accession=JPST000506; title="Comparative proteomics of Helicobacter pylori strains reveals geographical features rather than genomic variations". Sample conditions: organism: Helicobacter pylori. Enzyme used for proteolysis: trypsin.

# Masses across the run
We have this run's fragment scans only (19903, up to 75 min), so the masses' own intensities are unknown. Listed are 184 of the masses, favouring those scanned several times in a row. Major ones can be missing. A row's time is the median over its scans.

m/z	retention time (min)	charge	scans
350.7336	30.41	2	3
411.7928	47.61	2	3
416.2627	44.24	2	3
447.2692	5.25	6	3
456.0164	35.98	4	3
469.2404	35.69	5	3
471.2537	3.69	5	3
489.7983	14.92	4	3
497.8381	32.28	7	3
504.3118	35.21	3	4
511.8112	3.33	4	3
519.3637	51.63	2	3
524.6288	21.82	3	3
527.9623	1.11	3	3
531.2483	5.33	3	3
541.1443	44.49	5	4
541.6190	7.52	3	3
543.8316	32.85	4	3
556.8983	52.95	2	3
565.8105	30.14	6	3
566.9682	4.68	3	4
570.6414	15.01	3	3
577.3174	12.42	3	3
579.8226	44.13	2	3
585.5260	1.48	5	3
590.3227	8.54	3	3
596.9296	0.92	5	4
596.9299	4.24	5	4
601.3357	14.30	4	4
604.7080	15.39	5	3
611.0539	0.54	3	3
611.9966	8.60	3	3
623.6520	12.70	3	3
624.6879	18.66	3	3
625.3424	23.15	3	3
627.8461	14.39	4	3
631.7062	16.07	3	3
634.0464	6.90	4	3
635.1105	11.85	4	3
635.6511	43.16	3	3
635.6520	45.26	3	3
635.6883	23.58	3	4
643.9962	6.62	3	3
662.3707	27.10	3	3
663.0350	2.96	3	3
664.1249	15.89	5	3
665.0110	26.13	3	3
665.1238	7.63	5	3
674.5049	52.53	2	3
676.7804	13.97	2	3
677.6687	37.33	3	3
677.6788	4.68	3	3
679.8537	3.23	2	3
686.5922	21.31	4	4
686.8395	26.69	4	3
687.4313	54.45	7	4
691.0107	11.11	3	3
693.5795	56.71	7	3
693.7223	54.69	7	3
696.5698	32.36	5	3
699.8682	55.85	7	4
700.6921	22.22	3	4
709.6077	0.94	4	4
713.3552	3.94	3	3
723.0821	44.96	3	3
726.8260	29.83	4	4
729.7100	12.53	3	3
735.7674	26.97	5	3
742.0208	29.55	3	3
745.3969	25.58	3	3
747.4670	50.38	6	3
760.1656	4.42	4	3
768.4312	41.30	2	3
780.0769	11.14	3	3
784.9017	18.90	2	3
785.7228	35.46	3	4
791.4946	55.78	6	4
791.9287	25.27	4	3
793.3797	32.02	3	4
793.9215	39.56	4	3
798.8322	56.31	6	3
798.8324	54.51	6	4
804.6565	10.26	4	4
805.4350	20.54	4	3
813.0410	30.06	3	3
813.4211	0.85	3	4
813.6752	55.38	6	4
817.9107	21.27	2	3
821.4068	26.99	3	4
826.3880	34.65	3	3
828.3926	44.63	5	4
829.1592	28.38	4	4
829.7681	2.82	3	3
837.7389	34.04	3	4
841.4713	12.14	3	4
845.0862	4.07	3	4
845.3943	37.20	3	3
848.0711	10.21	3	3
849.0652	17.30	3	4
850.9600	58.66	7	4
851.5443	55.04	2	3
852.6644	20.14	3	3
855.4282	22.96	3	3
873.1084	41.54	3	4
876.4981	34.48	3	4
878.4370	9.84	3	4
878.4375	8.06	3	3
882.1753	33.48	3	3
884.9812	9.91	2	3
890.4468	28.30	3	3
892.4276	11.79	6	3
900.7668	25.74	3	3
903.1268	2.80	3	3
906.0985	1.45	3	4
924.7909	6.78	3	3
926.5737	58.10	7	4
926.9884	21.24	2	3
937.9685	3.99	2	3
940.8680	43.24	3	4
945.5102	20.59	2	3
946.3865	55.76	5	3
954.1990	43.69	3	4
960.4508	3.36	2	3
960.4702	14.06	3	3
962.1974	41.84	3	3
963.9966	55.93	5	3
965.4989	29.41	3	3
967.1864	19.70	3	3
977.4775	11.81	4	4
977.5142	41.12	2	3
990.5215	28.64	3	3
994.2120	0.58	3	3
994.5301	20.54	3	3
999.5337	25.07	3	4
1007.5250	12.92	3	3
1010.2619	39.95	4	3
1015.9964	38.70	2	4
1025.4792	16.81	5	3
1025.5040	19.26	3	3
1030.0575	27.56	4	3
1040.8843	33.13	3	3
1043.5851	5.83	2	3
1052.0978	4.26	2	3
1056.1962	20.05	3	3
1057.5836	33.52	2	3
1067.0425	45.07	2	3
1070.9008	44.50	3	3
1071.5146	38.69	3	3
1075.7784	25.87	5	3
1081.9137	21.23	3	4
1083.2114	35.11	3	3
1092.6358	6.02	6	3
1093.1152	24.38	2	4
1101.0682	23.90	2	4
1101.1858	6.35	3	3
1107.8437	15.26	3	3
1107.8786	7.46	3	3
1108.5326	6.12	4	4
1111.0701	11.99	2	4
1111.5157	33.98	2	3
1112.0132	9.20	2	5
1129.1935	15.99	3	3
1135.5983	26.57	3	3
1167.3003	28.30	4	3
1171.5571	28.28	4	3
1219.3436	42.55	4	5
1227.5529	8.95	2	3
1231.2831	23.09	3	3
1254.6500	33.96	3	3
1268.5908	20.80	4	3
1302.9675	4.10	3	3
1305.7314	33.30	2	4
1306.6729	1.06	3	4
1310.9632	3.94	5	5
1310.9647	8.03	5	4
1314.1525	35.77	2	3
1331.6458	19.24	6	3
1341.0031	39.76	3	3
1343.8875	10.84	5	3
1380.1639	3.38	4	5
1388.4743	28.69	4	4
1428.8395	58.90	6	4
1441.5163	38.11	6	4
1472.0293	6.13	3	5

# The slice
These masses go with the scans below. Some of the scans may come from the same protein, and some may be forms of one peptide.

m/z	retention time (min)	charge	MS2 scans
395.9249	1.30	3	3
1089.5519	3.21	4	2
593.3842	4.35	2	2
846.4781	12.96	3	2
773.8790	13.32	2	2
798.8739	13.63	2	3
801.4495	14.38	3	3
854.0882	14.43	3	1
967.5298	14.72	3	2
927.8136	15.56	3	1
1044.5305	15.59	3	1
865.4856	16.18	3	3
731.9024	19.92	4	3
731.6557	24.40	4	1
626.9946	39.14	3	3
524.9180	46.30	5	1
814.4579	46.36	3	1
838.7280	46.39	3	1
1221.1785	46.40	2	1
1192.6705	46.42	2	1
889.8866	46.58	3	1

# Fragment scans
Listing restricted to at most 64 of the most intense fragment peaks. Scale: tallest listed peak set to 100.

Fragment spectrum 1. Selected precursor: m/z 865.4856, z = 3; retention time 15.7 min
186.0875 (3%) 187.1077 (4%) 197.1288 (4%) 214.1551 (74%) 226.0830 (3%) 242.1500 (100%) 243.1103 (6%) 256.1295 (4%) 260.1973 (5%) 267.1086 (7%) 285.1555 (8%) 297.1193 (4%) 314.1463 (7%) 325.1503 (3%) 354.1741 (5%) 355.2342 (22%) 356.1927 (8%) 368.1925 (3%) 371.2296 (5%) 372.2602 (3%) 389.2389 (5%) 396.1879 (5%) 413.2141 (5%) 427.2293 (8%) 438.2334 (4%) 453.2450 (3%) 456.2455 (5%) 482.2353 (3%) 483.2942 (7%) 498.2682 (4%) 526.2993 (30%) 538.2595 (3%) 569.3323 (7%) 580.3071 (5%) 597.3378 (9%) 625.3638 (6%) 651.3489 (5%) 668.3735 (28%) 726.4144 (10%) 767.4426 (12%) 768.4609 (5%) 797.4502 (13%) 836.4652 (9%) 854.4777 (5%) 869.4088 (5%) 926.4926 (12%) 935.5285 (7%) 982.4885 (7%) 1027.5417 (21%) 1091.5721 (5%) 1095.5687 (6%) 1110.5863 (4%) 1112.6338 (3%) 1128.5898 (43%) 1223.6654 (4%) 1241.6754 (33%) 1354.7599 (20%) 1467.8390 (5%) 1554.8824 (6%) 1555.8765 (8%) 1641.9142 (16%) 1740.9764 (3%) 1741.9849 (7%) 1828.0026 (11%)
Peak labels:
b2	242.15
a2	214.16
y10	1128.59
y11	1241.68
y4	526.30
b6	668.37
b3	355.23
y9	1027.54
y12	1354.76
y15	1641.91
y7	797.45
y8	926.49
b7	767.44
y17	1828.00
y6	726.41
b5	597.34
b8-H2O	836.47
y14 isotope	1555.88
int(ALQN)	427.23
int(LQN)	356.19
int(NAV)	285.16
b9-H2O	935.53
int(HE)	267.11
int(QNA)	314.15
y16 isotope	1741.98
b4	483.29
y5	625.36
y14	1554.88
int(QN)	243.11
b8	854.48
int(QNAV)	413.21
b5-NH3	580.31
b6-NH3	651.35
y3-H2O	371.23
y2	260.20
y3	389.24
y13	1467.84
int(VS)	187.11
b12-NH3	1223.67
b11-NH3	1110.59
y16	1740.98
int(NA)	186.09
First choice: [+57.0215]-IALQNAVSVSSLLLTTEATVHEIK
Estimated probability: 0.70
Source protein: Chaperonin GroEL (groEL, P42383), if the peptide is right

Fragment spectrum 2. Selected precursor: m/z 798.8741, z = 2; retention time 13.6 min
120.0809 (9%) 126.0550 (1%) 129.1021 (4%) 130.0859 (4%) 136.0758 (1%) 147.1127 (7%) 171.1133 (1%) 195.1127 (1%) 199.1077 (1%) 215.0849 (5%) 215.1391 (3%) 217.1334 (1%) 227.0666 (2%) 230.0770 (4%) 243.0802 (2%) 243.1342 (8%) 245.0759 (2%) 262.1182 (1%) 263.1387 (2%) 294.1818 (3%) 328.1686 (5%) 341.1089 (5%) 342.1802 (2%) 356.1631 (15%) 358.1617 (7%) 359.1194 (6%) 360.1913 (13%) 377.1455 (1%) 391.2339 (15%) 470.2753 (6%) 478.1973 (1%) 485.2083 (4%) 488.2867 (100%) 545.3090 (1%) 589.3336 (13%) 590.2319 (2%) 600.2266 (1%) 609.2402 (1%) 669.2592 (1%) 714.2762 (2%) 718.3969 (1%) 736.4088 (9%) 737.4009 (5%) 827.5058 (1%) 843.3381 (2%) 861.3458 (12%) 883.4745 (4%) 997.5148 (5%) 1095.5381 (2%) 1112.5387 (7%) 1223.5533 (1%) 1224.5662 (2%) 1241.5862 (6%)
Peak labels:
y4	488.29
b3	356.16
y3	391.23
y5	589.33
y6-NH3++	360.19
b7	861.35
y6	736.41
imm F	120.08
int(IE)	243.13
int(IED)	358.16
y1	147.11
y9	1112.54
y4-H2O	470.28
int(EDN)	359.12
y10	1241.59
y8	997.51
int(EDN-H2O)	341.11
a2	215.08
a3	328.17
y1-H2O	129.10
y7	883.47
y1-NH3	130.09
b4	485.21
int(DN)	230.08
y2	294.18
int(IE-CO)	215.14
int(PPF)	342.18
int(ED-H2O)	227.07
y10-NH3	1224.57
b6	714.28
b7-H2O	843.34
b2	243.08
int(ED)	245.08
int(PP)	195.11
b5	600.23
int(DNF)	377.15
int(NF)	262.12
int(TP-CO)	171.11
y6-H2O	718.40
int(TP)	199.11
First choice: C[+39.9949]VIEDNFFTPPFK
Estimated probability: 0.75
Source protein: Urease accessory protein UreD (F7218_02020, A0A7K1NZ25), if the peptide is right

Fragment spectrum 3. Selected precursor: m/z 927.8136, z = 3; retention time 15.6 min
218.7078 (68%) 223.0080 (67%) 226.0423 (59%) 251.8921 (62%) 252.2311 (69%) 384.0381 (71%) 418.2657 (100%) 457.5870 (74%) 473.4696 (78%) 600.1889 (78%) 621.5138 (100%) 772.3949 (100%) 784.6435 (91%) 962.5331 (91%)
Peak labels: -
First choice: no peptide assigned

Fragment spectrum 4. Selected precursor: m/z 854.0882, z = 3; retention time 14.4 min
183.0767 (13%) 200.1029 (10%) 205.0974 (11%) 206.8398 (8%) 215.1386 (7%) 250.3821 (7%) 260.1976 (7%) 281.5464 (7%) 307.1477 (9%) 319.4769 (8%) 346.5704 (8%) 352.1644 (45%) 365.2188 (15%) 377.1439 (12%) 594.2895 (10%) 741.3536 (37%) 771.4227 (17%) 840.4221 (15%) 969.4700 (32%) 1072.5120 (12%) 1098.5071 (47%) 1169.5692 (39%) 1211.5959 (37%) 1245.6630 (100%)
Peak labels:
y9	1098.51
y6	741.35
y10	1211.60
y8	969.47
b7	771.42
y3	365.22
y7	840.42
b2-NH3	183.08
int(FND)	377.14
y5	594.29
b2	200.10
First choice: AQLHHAIMSSSSVIEEVFNDFAK
Estimated probability: 0.65
Other contenders: AQLHHAIM[+15.9949]SASSVIEEVFNDFAK (confidence 0.25)
Source protein: a variant or close relative of 2-oxoacid:ferredoxin oxidoreductase subunit alpha (RGC53_05220, A0A293SDE7), if the peptide is right

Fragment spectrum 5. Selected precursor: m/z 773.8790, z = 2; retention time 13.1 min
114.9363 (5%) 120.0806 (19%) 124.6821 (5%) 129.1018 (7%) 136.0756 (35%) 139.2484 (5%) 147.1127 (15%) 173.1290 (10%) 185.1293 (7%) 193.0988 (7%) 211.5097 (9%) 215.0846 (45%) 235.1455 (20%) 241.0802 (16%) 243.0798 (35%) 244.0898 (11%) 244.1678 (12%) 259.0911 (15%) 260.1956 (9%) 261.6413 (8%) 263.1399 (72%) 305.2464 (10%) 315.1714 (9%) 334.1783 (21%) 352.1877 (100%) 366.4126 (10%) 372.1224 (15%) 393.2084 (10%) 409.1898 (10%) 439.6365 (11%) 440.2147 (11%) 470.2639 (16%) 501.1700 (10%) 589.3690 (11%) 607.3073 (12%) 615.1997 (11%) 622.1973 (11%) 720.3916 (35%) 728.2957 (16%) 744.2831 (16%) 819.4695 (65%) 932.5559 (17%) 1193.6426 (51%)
Peak labels:
y6-NH3++	352.19
y7	819.47
a2	215.08
y6	720.39
b2	243.08
y8	932.56
int(EE-H2O)	241.08
b6	728.30
b3	372.12
y1	147.11
int(EE)	259.09
y5	607.31
b5	615.20
b4	501.17
y2	260.20
y1-H2O	129.10
First choice: C[+39.9949]VEENIVLDTMLK
Estimated probability: 0.75
Source protein: 2-oxoglutarate-acceptor oxidoreductase subunitOorC (HPATCC43504_00788, A0AAD1DCR5), if the peptide is right

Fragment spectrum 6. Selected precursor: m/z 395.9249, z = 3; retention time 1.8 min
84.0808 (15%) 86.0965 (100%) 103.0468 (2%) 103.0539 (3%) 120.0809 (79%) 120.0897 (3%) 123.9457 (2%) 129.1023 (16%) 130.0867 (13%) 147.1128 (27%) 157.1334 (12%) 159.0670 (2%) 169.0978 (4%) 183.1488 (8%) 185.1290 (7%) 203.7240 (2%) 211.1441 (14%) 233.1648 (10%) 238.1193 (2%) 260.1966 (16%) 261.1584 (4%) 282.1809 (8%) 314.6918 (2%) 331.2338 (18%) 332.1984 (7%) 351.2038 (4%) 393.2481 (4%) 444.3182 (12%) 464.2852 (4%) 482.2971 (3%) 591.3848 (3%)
Peak labels:
imm L/I	86.10
imm F	120.08
y1	147.11
y3	331.23
y2	260.20
y1-H2O	129.10
imm K-NH3	84.08
int(PL)	211.14
y1-NH3	130.09
y4	444.32
int(IA-CO)	157.13
int(LF-CO)	233.16
b3	282.18
int(PL-CO)	183.15
int(IA)	185.13
int(FIA)	332.20
b5-H2O	464.29
b2	169.10
int(LF)	261.16
b5	482.30
y5	591.38
First choice: APLISLFIALK
Estimated probability: 0.99
Source protein: ABC transporter substrate-binding protein (HG562_07875, A0AAE7TS00)

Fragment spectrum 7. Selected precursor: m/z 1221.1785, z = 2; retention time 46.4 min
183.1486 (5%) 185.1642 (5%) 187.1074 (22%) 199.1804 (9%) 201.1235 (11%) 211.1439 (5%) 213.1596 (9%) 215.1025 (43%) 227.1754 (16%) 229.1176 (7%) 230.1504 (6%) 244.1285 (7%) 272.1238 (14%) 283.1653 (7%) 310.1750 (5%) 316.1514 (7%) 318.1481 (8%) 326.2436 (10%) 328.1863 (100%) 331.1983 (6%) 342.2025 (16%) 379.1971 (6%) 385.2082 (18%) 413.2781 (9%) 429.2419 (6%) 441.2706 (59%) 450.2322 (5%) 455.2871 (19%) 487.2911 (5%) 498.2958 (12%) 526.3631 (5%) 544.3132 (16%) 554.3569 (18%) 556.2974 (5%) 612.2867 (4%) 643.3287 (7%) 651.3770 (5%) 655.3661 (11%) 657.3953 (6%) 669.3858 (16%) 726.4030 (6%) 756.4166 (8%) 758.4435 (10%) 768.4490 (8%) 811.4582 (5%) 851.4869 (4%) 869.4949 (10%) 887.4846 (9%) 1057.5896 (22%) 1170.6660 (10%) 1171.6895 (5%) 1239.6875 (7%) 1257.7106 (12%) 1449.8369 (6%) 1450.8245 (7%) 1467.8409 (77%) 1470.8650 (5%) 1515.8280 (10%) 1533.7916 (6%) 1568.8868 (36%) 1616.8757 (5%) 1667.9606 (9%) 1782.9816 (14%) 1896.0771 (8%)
Peak labels:
b3	328.19
b4	441.27
b2	215.10
y20++	1057.59
a2	187.11
int(LLLD)	455.29
b5	554.36
int(LLD)	342.20
b6	669.39
int(LL)	227.18
int(VT)	201.12
b8	869.49
int(VLL)	326.24
int(LL-CO)	199.18
int(VL)	213.16
a4	413.28
b7	768.45
int(DVT)	316.15
int(LD)	229.12
y2-H2O	230.15
y3	379.20
int(PL)	211.14
a5	526.36
b3-H2O	310.18
int(VL-CO)	185.16
int(PL-CO)	183.15
b6-H2O	651.38
b8-H2O	851.49
First choice: DVLLLDVTPLSLGIE[+57.0215]TLGGVMTK
Estimated probability: 0.30
Source protein: Chaperone protein DnaK (dnaK, P55994), if the peptide is right

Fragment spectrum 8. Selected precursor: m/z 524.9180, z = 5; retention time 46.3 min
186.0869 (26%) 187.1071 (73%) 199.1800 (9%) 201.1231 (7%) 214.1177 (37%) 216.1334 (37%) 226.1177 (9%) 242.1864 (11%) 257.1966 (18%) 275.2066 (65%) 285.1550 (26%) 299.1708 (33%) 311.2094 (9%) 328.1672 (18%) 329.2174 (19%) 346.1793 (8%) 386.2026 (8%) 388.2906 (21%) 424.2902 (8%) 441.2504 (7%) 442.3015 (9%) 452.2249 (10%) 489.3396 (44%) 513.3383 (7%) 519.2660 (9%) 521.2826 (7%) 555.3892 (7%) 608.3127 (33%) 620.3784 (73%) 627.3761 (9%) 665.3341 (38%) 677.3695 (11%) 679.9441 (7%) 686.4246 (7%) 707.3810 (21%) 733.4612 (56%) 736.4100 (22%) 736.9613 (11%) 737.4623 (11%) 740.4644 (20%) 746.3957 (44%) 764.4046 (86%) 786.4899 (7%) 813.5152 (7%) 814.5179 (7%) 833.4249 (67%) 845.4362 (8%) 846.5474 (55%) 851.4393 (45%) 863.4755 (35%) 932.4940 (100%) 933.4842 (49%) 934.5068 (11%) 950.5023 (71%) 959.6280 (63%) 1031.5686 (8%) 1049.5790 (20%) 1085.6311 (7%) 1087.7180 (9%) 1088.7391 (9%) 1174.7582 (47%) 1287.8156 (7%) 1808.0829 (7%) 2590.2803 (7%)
Peak labels: -
First choice: not identified

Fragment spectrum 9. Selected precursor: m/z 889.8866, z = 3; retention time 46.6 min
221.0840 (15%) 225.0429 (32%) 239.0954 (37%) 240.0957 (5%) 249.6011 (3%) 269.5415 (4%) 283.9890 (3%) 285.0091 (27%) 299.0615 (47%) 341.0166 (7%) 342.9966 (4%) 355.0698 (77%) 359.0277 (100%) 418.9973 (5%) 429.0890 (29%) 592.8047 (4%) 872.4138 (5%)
Peak labels: -
First choice: none found

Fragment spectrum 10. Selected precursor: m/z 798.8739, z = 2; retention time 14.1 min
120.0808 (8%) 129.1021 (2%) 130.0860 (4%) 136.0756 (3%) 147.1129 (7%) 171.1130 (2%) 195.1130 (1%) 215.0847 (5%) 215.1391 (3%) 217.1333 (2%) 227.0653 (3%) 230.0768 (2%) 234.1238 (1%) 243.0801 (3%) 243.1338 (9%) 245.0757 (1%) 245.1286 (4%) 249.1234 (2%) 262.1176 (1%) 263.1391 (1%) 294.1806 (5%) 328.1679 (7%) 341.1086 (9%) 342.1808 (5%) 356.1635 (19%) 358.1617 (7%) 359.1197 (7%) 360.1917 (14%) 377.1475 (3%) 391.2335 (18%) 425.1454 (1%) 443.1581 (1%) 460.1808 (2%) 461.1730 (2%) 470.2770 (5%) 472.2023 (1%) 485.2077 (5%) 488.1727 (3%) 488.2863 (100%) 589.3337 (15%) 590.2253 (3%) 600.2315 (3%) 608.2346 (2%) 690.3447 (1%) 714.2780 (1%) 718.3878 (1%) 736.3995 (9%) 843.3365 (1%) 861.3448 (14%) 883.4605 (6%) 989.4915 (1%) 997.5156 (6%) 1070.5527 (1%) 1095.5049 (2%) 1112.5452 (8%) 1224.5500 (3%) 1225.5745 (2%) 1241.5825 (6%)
Peak labels:
y4	488.29
b3	356.16
y3	391.23
y5	589.33
y6-NH3++	360.19
b7	861.34
int(IE)	243.13
y6	736.40
int(EDN-H2O)	341.11
y9	1112.55
imm F	120.08
int(EDN)	359.12
y1	147.11
a3	328.17
int(IED)	358.16
y8	997.52
y10	1241.58
y7	883.46
a2	215.08
int(PPF)	342.18
b4	485.21
y4-H2O	470.28
y2	294.18
y1-NH3	130.09
int(PF)	245.13
b2	243.08
y10-NH3	1224.55
b5	600.23
int(IE-CO)	215.14
int(ED-H2O)	227.07
int(DNF)	377.15
y1-H2O	129.10
int(PF-CO)	217.13
int(DN)	230.08
int(FT)	249.12
y9-NH3	1095.50
b6	714.28
int(ED)	245.08
b7-H2O	843.34
int(PP)	195.11
y6-H2O	718.39
int(NF)	262.12
int(NF-CO)	234.12
int(IEDN)	472.20
First choice: C[+39.9949]VIEDNFFTPPFK
Estimated probability: 0.75
Source protein: Urease accessory protein UreD (F7218_02020, A0A7K1NZ25), if the peptide is right

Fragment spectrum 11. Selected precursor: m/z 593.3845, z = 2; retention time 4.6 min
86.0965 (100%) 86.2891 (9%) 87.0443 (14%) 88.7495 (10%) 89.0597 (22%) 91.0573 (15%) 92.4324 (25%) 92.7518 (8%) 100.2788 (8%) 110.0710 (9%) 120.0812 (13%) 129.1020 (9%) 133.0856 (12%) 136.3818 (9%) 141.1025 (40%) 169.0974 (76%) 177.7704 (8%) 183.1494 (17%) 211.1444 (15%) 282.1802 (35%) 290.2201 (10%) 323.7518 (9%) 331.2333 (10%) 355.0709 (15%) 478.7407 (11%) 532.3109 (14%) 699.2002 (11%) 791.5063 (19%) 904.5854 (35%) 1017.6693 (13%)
Same neutral mass as scan 6, in a different charge state, but 3 min later. The peaks in common include scan 6's b2, b3 and y3.
Peak labels:
imm L/I	86.10
b2	169.10
a2	141.10
b3	282.18
y8	904.59
y7	791.51
int(PL-CO)	183.15
int(PL)	211.14
imm F	120.08
y9	1017.67
y3	331.23
y1-H2O	129.10
First choice: APLISLFIALK
Estimated probability: 0.90
Source protein: ABC transporter substrate-binding protein (HG562_07875, A0AAE7TS00)

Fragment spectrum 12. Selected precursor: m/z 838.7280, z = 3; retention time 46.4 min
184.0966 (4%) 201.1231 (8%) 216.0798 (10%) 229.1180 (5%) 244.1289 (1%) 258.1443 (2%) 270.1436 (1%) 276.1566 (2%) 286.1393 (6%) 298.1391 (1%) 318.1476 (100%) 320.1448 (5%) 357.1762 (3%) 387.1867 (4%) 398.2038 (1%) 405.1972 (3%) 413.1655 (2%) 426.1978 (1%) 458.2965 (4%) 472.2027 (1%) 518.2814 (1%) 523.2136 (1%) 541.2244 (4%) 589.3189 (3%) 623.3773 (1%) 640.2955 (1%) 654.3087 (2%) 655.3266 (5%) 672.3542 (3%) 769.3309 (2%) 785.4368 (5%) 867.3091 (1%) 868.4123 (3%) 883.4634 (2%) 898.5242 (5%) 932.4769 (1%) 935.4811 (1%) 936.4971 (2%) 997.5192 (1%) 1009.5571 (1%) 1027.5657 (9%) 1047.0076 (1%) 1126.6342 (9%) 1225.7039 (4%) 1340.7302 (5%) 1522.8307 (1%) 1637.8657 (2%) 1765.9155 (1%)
Peak labels: -
First choice: no reliable match

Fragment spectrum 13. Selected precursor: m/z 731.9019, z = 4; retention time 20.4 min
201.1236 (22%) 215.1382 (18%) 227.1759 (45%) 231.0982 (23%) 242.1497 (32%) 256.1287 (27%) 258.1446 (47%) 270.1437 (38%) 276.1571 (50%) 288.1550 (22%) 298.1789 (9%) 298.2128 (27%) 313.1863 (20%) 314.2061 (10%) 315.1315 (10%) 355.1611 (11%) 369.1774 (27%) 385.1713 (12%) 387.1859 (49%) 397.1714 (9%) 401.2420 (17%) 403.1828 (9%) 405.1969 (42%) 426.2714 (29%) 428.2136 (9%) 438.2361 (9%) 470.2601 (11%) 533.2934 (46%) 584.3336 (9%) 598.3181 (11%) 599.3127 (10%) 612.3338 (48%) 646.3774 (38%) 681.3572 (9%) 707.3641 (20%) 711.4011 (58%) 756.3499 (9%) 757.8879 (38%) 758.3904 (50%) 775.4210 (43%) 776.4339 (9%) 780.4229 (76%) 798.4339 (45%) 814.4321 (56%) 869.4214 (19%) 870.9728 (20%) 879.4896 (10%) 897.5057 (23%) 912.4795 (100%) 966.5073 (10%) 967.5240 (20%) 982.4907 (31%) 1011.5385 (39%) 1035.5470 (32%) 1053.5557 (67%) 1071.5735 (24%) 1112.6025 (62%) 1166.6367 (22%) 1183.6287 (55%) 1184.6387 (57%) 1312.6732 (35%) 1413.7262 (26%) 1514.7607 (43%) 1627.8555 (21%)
Peak labels:
y7	912.48
b8-H2O	780.42
b11-H2O	1053.56
y9	1112.60
b7	711.40
b12	1184.64
y14++	814.43
y10	1183.63
y2	276.16
y6-NH3	758.39
y3-H2O	387.19
b6	612.33
y2-H2O	258.14
y4	533.29
int(LL)	227.18
b8	798.43
y6	775.42
y13	1514.76
y3	405.20
y8	1011.54
y13++	757.89
y5	646.38
int(SSL-H2O)	270.14
y11	1312.67
int(LQ)	242.15
b4	426.27
b3	298.21
y12	1413.73
b11	1071.57
b9	897.51
int(TE)	231.10
int(SL)	201.12
int(SSL)	288.16
b12-H2O	1166.64
y14	1627.86
y12++	707.36
y15++	870.97
int(ALQ)	313.19
int(LT)	215.14
int(SSLL)	401.24
b9-H2O	879.49
int(SLL)	314.21
int(QN[+0.9840]A)	315.13
int(ALQN[+0.9840])	428.21
int(TTEA)	403.18
y11+++	438.24
First choice: IALQN[+0.9840]AVSVSSLLLTTEATVHEIKEEK
Estimated probability: 0.90
Source protein: Chaperonin GroEL (groEL, P42383)

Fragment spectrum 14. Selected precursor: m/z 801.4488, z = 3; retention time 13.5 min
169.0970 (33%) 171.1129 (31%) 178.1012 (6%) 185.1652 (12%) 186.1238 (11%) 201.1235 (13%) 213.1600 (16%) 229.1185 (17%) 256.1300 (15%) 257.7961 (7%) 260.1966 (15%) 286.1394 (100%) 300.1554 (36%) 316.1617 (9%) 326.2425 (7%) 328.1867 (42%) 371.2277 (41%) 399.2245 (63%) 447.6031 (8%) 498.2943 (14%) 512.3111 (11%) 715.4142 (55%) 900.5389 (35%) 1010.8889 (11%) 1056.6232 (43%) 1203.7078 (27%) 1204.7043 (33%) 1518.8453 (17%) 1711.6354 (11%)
Peak labels:
b3	286.14
b4	399.22
y6	715.41
y9	1056.62
int(DLV)	328.19
a4	371.23
int(ADL)	300.16
y7	900.54
int(PA)	169.10
y10 isotope	1204.70
b2	171.11
y10	1203.71
y13	1518.85
int(DL)	229.12
int(LV)	213.16
int(SPA)	256.13
y2	260.20
b5	498.29
int(DL-CO)	201.12
int(LV-CO)	185.17
int(LVL)	326.24
First choice: VADLVLWSPAFFGVK[+57.0215]PNMIIK
Estimated probability: 0.75
Source protein: Urease subunit beta (ureB, P69996), if the peptide is right

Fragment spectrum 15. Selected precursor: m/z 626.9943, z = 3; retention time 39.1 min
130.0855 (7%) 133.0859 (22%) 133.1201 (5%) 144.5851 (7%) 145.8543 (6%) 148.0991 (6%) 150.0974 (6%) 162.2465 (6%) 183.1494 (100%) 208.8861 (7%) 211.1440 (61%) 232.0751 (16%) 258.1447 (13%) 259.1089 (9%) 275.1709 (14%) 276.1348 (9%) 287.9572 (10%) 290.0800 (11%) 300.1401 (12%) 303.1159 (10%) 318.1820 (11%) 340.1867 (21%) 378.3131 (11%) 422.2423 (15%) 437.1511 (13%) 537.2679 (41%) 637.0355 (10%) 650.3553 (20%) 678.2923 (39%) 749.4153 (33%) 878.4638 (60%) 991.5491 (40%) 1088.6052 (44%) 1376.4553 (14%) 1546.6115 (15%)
Peak labels:
int(IP-CO)	183.15
int(IP)	211.14
y7	878.46
y9	1088.61
y4	537.27
y8	991.55
b6	678.29
y6	749.42
int(PLE)	340.19
y5	650.36
b2	232.08
y3	422.24
y2	275.17
int(C[+57.0215]EF)	437.15
y2-NH3	258.14
int(FLG)	318.18
int(C[+57.0215]E)	290.08
int(FQ)	276.13
y1-NH3	130.09
First choice: AC[+57.0215]EFLGIPLEVLDFQK
Estimated probability: 0.99
Source protein: tRNA-specific 2-thiouridylase MnmA (mnmA, Q9ZJQ0)

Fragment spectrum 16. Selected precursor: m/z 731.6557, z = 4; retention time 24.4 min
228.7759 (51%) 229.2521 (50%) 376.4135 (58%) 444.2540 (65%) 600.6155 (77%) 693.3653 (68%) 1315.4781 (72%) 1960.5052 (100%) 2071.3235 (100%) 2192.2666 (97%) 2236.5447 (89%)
Peak labels: -
First choice: no peptide assigned

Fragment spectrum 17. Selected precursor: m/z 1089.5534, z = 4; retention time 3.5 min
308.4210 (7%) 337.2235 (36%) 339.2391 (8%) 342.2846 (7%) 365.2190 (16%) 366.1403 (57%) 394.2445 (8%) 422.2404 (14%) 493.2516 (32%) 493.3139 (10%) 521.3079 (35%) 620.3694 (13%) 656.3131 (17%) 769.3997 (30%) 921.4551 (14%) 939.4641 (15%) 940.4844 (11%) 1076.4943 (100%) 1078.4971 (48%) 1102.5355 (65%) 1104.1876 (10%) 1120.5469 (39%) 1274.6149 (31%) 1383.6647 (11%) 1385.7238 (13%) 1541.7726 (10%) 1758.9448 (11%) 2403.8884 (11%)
Peak labels:
y9	1076.49
b10-H2O	1102.54
b10	1120.55
int(PGPIGV)	521.31
b5	493.25
b12	1274.61
b7	769.40
b6	656.31
int(PGPI)	365.22
b9-H2O	939.46
int(PGPIG)	422.24
y12	1383.66
b15	1541.77
First choice: IGGH[+57.0215]AYLSTYPGPIGVVVSPQLFGLNNYGHIPNLC[+57.0215]SLC[+57.0215]GR
Estimated probability: 0.20
Other contenders: [+57.0215]-IGGHAYLSTYPGPIGVVVSPQLFGLNNYGHIPNLC[+57.0215]SLC[+57.0215]GR (confidence 0.15)
Source protein: Iron-sulfur cluster-binding protein (F7218_07615, A0A7K1P1Y3), if the peptide is right

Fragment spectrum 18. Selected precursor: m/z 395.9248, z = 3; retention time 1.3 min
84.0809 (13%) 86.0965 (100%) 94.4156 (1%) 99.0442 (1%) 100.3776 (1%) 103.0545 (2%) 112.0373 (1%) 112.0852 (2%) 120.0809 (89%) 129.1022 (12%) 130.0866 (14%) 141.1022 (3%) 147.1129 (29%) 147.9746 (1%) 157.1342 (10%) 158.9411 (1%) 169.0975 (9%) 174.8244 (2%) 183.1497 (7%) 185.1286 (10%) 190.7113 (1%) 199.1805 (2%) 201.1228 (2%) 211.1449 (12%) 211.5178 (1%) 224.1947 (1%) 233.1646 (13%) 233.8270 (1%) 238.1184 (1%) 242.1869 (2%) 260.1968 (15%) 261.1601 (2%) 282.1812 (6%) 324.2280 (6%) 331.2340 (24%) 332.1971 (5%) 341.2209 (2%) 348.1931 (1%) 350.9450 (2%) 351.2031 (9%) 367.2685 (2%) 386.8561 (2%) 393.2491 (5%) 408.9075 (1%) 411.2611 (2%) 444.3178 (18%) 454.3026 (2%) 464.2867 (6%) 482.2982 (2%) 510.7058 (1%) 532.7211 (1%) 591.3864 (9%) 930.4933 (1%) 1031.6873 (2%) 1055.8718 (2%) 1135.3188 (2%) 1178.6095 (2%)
Same precursor as scan 6. Recurring here: scan 6's b2, b3, b5, y1, y2, y3, y4 and y5.
Peak labels:
imm L/I	86.10
imm F	120.08
y1	147.11
y3	331.23
y4	444.32
y2	260.20
y1-NH3	130.09
int(LF-CO)	233.16
imm K-NH3	84.08
y1-H2O	129.10
int(PL)	211.14
int(IA)	185.13
int(IA-CO)	157.13
b2	169.10
y5	591.39
int(PL-CO)	183.15
b3	282.18
b5-H2O	464.29
int(PLI)	324.23
int(FIA)	332.20
a2	141.10
b5	482.30
int(LF)	261.16
int(IS)	201.12
int(PLIS)	411.26
y2-H2O	242.19
a5	454.30
int(SLF)	348.19
First choice: APLISLFIALK
Estimated probability: 0.99
Source protein: ABC transporter substrate-binding protein (HG562_07875, A0AAE7TS00)

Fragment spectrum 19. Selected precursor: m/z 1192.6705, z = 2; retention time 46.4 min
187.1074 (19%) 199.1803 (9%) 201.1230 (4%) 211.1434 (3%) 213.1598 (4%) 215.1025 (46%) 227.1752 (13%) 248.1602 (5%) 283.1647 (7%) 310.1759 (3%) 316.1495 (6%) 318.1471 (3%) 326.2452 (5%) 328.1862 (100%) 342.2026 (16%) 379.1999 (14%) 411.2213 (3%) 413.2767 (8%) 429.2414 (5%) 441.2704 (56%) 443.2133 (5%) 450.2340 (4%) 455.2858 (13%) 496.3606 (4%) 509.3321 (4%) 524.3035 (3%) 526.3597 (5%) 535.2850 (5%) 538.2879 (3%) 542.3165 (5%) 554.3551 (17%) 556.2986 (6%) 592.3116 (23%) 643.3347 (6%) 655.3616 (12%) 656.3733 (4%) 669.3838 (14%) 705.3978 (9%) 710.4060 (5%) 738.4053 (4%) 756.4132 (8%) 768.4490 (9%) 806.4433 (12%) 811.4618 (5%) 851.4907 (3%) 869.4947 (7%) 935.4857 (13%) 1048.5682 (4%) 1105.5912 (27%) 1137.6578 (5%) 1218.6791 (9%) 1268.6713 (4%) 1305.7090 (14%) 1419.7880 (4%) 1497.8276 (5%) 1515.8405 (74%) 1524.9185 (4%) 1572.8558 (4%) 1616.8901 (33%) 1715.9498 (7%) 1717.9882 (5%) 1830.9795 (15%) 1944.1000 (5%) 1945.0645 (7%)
Peak labels:
b3	328.19
y15	1515.84
b4	441.27
b2	215.10
y16	1616.89
y11	1105.59
y6	592.31
a2	187.11
b5	554.36
int(LLD)	342.20
y18	1830.98
b6	669.38
y13	1305.71
y3	379.20
int(LLLD)	455.29
int(LL)	227.18
y9	935.49
y8	806.44
y12	1218.68
int(LL-CO)	199.18
b7	768.45
y7	705.40
a4	413.28
b8	869.49
y17	1715.95
int(DVT)	316.15
a5	526.36
y2	248.16
y15-H2O	1497.83
y5	535.29
int(VLL)	326.25
y10	1048.57
int(VL)	213.16
int(VT)	201.12
int(PL)	211.14
b8-H2O	851.49
b3-H2O	310.18
First choice: DVLLLDVTPLSLGIETLGGVMTK
Estimated probability: 0.99
Source protein: Chaperone protein DnaK (dnaK, P55994)

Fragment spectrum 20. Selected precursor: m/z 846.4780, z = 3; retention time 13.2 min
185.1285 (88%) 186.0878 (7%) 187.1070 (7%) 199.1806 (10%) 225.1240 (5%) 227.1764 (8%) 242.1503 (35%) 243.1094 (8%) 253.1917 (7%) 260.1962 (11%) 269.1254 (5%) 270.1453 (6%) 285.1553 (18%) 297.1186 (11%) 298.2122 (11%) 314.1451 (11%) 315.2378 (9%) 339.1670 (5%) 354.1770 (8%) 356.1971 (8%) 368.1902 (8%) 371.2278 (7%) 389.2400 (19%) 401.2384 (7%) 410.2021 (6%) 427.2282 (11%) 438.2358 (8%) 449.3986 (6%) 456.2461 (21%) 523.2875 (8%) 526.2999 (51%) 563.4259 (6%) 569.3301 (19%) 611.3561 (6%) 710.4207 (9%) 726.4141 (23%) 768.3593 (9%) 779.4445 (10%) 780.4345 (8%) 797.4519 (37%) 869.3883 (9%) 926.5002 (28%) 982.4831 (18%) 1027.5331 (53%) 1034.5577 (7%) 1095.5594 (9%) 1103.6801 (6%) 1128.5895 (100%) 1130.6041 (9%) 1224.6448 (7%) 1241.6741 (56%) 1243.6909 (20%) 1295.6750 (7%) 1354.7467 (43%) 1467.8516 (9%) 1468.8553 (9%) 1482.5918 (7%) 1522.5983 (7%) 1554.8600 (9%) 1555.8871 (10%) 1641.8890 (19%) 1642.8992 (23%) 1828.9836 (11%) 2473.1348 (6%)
Peak labels:
y10	1128.59
b2	185.13
y11	1241.67
y9	1027.53
y4	526.30
y12	1354.75
b8	797.45
int(LQ)	242.15
y8	926.50
y15 isotope	1642.90
y6	726.41
y15	1641.89
y3	389.24
int(NAV)	285.16
b3	298.21
y2	260.20
int(QNA)	314.15
int(ALQN)	427.23
int(LL-CO)	199.18
b8-H2O	779.44
b22-H2O++	1130.60
y14	1554.86
y13 isotope	1468.86
b7	710.42
y13	1467.85
int(LL)	227.18
b5-NH3	523.29
int(QN)	243.11
b8-NH3	780.43
y3-H2O	371.23
y11-NH3	1224.64
int(SSLL)	401.24
int(NA)	186.09
int(VS)	187.11
b6	611.36
First choice: IALQNAVSVSSLLLTTEATVHEIK
Estimated probability: 0.99
Source protein: Chaperonin GroEL (groEL, P42383)

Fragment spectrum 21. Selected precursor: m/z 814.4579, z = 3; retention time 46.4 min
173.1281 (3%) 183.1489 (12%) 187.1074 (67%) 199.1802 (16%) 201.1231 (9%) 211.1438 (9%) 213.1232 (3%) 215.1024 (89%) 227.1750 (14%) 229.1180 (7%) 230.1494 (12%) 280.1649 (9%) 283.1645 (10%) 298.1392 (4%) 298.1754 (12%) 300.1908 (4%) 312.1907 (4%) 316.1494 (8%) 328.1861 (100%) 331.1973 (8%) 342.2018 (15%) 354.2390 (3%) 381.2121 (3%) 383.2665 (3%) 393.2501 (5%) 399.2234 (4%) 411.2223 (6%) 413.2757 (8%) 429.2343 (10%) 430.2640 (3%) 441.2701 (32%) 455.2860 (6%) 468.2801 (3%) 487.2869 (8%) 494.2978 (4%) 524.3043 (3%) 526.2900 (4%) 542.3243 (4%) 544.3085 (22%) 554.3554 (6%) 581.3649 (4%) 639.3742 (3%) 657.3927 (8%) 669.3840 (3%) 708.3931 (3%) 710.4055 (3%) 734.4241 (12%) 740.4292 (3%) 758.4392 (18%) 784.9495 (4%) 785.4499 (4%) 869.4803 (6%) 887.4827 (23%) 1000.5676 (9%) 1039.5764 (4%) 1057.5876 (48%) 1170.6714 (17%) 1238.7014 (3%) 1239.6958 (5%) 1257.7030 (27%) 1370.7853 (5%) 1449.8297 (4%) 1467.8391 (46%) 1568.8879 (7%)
Peak labels:
y13	1257.70
a2	201.12
b2	229.12
y14	1370.79
y8++	430.26
First choice: IDRLN[+0.9840]QIASGLGGVGQAAGFPLKR with an M+2 precursor
Estimated probability: 0.25
Other contenders: IDRLNQ[+0.9840]IASGLGGVGQAAGFPLKR with an M+2 precursor (confidence 0.10); IDRLNQIASGLGGVGQAAGFPLKR with an M+3 precursor (confidence 0.05)
Source protein: Cag pathogenicity island protein 26 (cagA, A0A2Z5W9M0), if the peptide is right

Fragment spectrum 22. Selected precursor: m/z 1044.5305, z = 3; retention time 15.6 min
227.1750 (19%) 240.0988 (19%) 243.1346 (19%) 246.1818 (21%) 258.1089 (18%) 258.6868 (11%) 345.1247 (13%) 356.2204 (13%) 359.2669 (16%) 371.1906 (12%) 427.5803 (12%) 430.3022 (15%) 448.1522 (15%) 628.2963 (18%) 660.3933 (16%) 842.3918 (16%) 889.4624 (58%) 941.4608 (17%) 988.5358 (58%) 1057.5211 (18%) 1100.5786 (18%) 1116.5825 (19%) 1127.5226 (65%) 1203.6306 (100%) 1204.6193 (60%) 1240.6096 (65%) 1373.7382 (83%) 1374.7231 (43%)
Peak labels:
y11	1203.63
y13	1373.74
b11	1127.52
b12	1240.61
y9	988.54
y8	889.46
y2	246.18
int(EQ-H2O)	240.10
y10	1116.58
b2	227.18
int(LE)	243.13
int(EQ)	258.11
b9	941.46
y6	660.39
y3	359.27
b8	842.39
y4	430.30
b3	356.22
int(IEQ)	371.19
First choice: LLEEQGGDVDALIEQM[+15.9949]GLSQVNDTEAIVK with an M+1 precursor
Estimated probability: 0.90
Source protein: Aspartyl/glutamyl-tRNA(Asn/Gln) amidotransferase subunit B (gatB, O25372)

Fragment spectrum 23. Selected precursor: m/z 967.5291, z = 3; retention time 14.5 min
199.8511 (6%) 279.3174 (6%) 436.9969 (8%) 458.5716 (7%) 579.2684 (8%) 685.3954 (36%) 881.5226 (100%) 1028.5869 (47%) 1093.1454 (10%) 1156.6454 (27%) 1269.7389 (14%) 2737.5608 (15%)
Peak labels:
y8	881.52
y9	1028.59
y6	685.40
y10	1156.65
y11	1269.74
First choice: GSIGSMGKPVEGFLVTAIQFPVPIVNSR
Estimated probability: 0.45
Other contenders: GSIGSM[+15.9949]GKPIEGFLVAAIQFPVPIVNSR (confidence 0.15)
Source protein: a variant or close relative of Formamidase (amiF, O25836), if the peptide is right

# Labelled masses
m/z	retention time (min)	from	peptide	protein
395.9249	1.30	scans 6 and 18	APLISLFIALK	ABC transporter substrate-binding protein (A0AAE7TS00)
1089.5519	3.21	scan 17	IGGH[+57.0215]AYLSTYPGPIGVVVSPQLFGLNNYGHIPNLC[+57.0215]SLC[+57.0215]GR (only a guess)	Iron-sulfur cluster-binding protein (A0A7K1P1Y3), if the peptide is right
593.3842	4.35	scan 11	APLISLFIALK	ABC transporter substrate-binding protein (A0AAE7TS00)
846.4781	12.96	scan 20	IALQNAVSVSSLLLTTEATVHEIK	groEL
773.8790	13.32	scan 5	C[+39.9949]VEENIVLDTMLK (uncertain)	2-oxoglutarate-acceptor oxidoreductase subunitOorC (A0AAD1DCR5), if the peptide is right
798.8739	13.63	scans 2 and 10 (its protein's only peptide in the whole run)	C[+39.9949]VIEDNFFTPPFK (uncertain)	Urease accessory protein UreD (A0A7K1NZ25), if the peptide is right (rests on one peptide)
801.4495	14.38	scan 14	VADLVLWSPAFFGVK[+57.0215]PNMIIK (uncertain)	ureB, if the peptide is right
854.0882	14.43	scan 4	AQLHHAIMSSSSVIEEVFNDFAK (uncertain)	a variant or close relative of 2-oxoacid:ferredoxin oxidoreductase subunit alpha (A0A293SDE7), if the peptide is right
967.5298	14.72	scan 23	GSIGSMGKPVEGFLVTAIQFPVPIVNSR (only a guess)	a variant or close relative of amiF, if the peptide is right
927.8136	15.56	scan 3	unlabelled	-
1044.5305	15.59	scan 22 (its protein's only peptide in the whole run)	LLEEQGGDVDALIEQM[+15.9949]GLSQVNDTEAIVK with an M+1 precursor	gatB (rests on one peptide)
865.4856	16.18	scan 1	[+57.0215]-IALQNAVSVSSLLLTTEATVHEIK (uncertain)	groEL, if the peptide is right
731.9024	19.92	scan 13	IALQN[+0.9840]AVSVSSLLLTTEATVHEIKEEK	groEL
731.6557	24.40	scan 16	unlabelled	-
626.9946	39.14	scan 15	AC[+57.0215]EFLGIPLEVLDFQK	mnmA
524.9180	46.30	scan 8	unlabelled	-
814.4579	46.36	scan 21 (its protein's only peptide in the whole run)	IDRLN[+0.9840]QIASGLGGVGQAAGFPLKR with an M+2 precursor (only a guess)	cagA, if the peptide is right (rests on one peptide)
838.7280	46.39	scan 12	unlabelled	-
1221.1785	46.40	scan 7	DVLLLDVTPLSLGIE[+57.0215]TLGGVMTK (only a guess)	dnaK, if the peptide is right
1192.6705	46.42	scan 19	DVLLLDVTPLSLGIETLGGVMTK	dnaK
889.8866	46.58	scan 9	unlabelled	-

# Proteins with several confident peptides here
- Scans 13 and 20: 2 peptides of Chaperonin GroEL (groEL, P42383). These scans cover residues 499-525 of its 546 residues. Scan 1 may belong here too.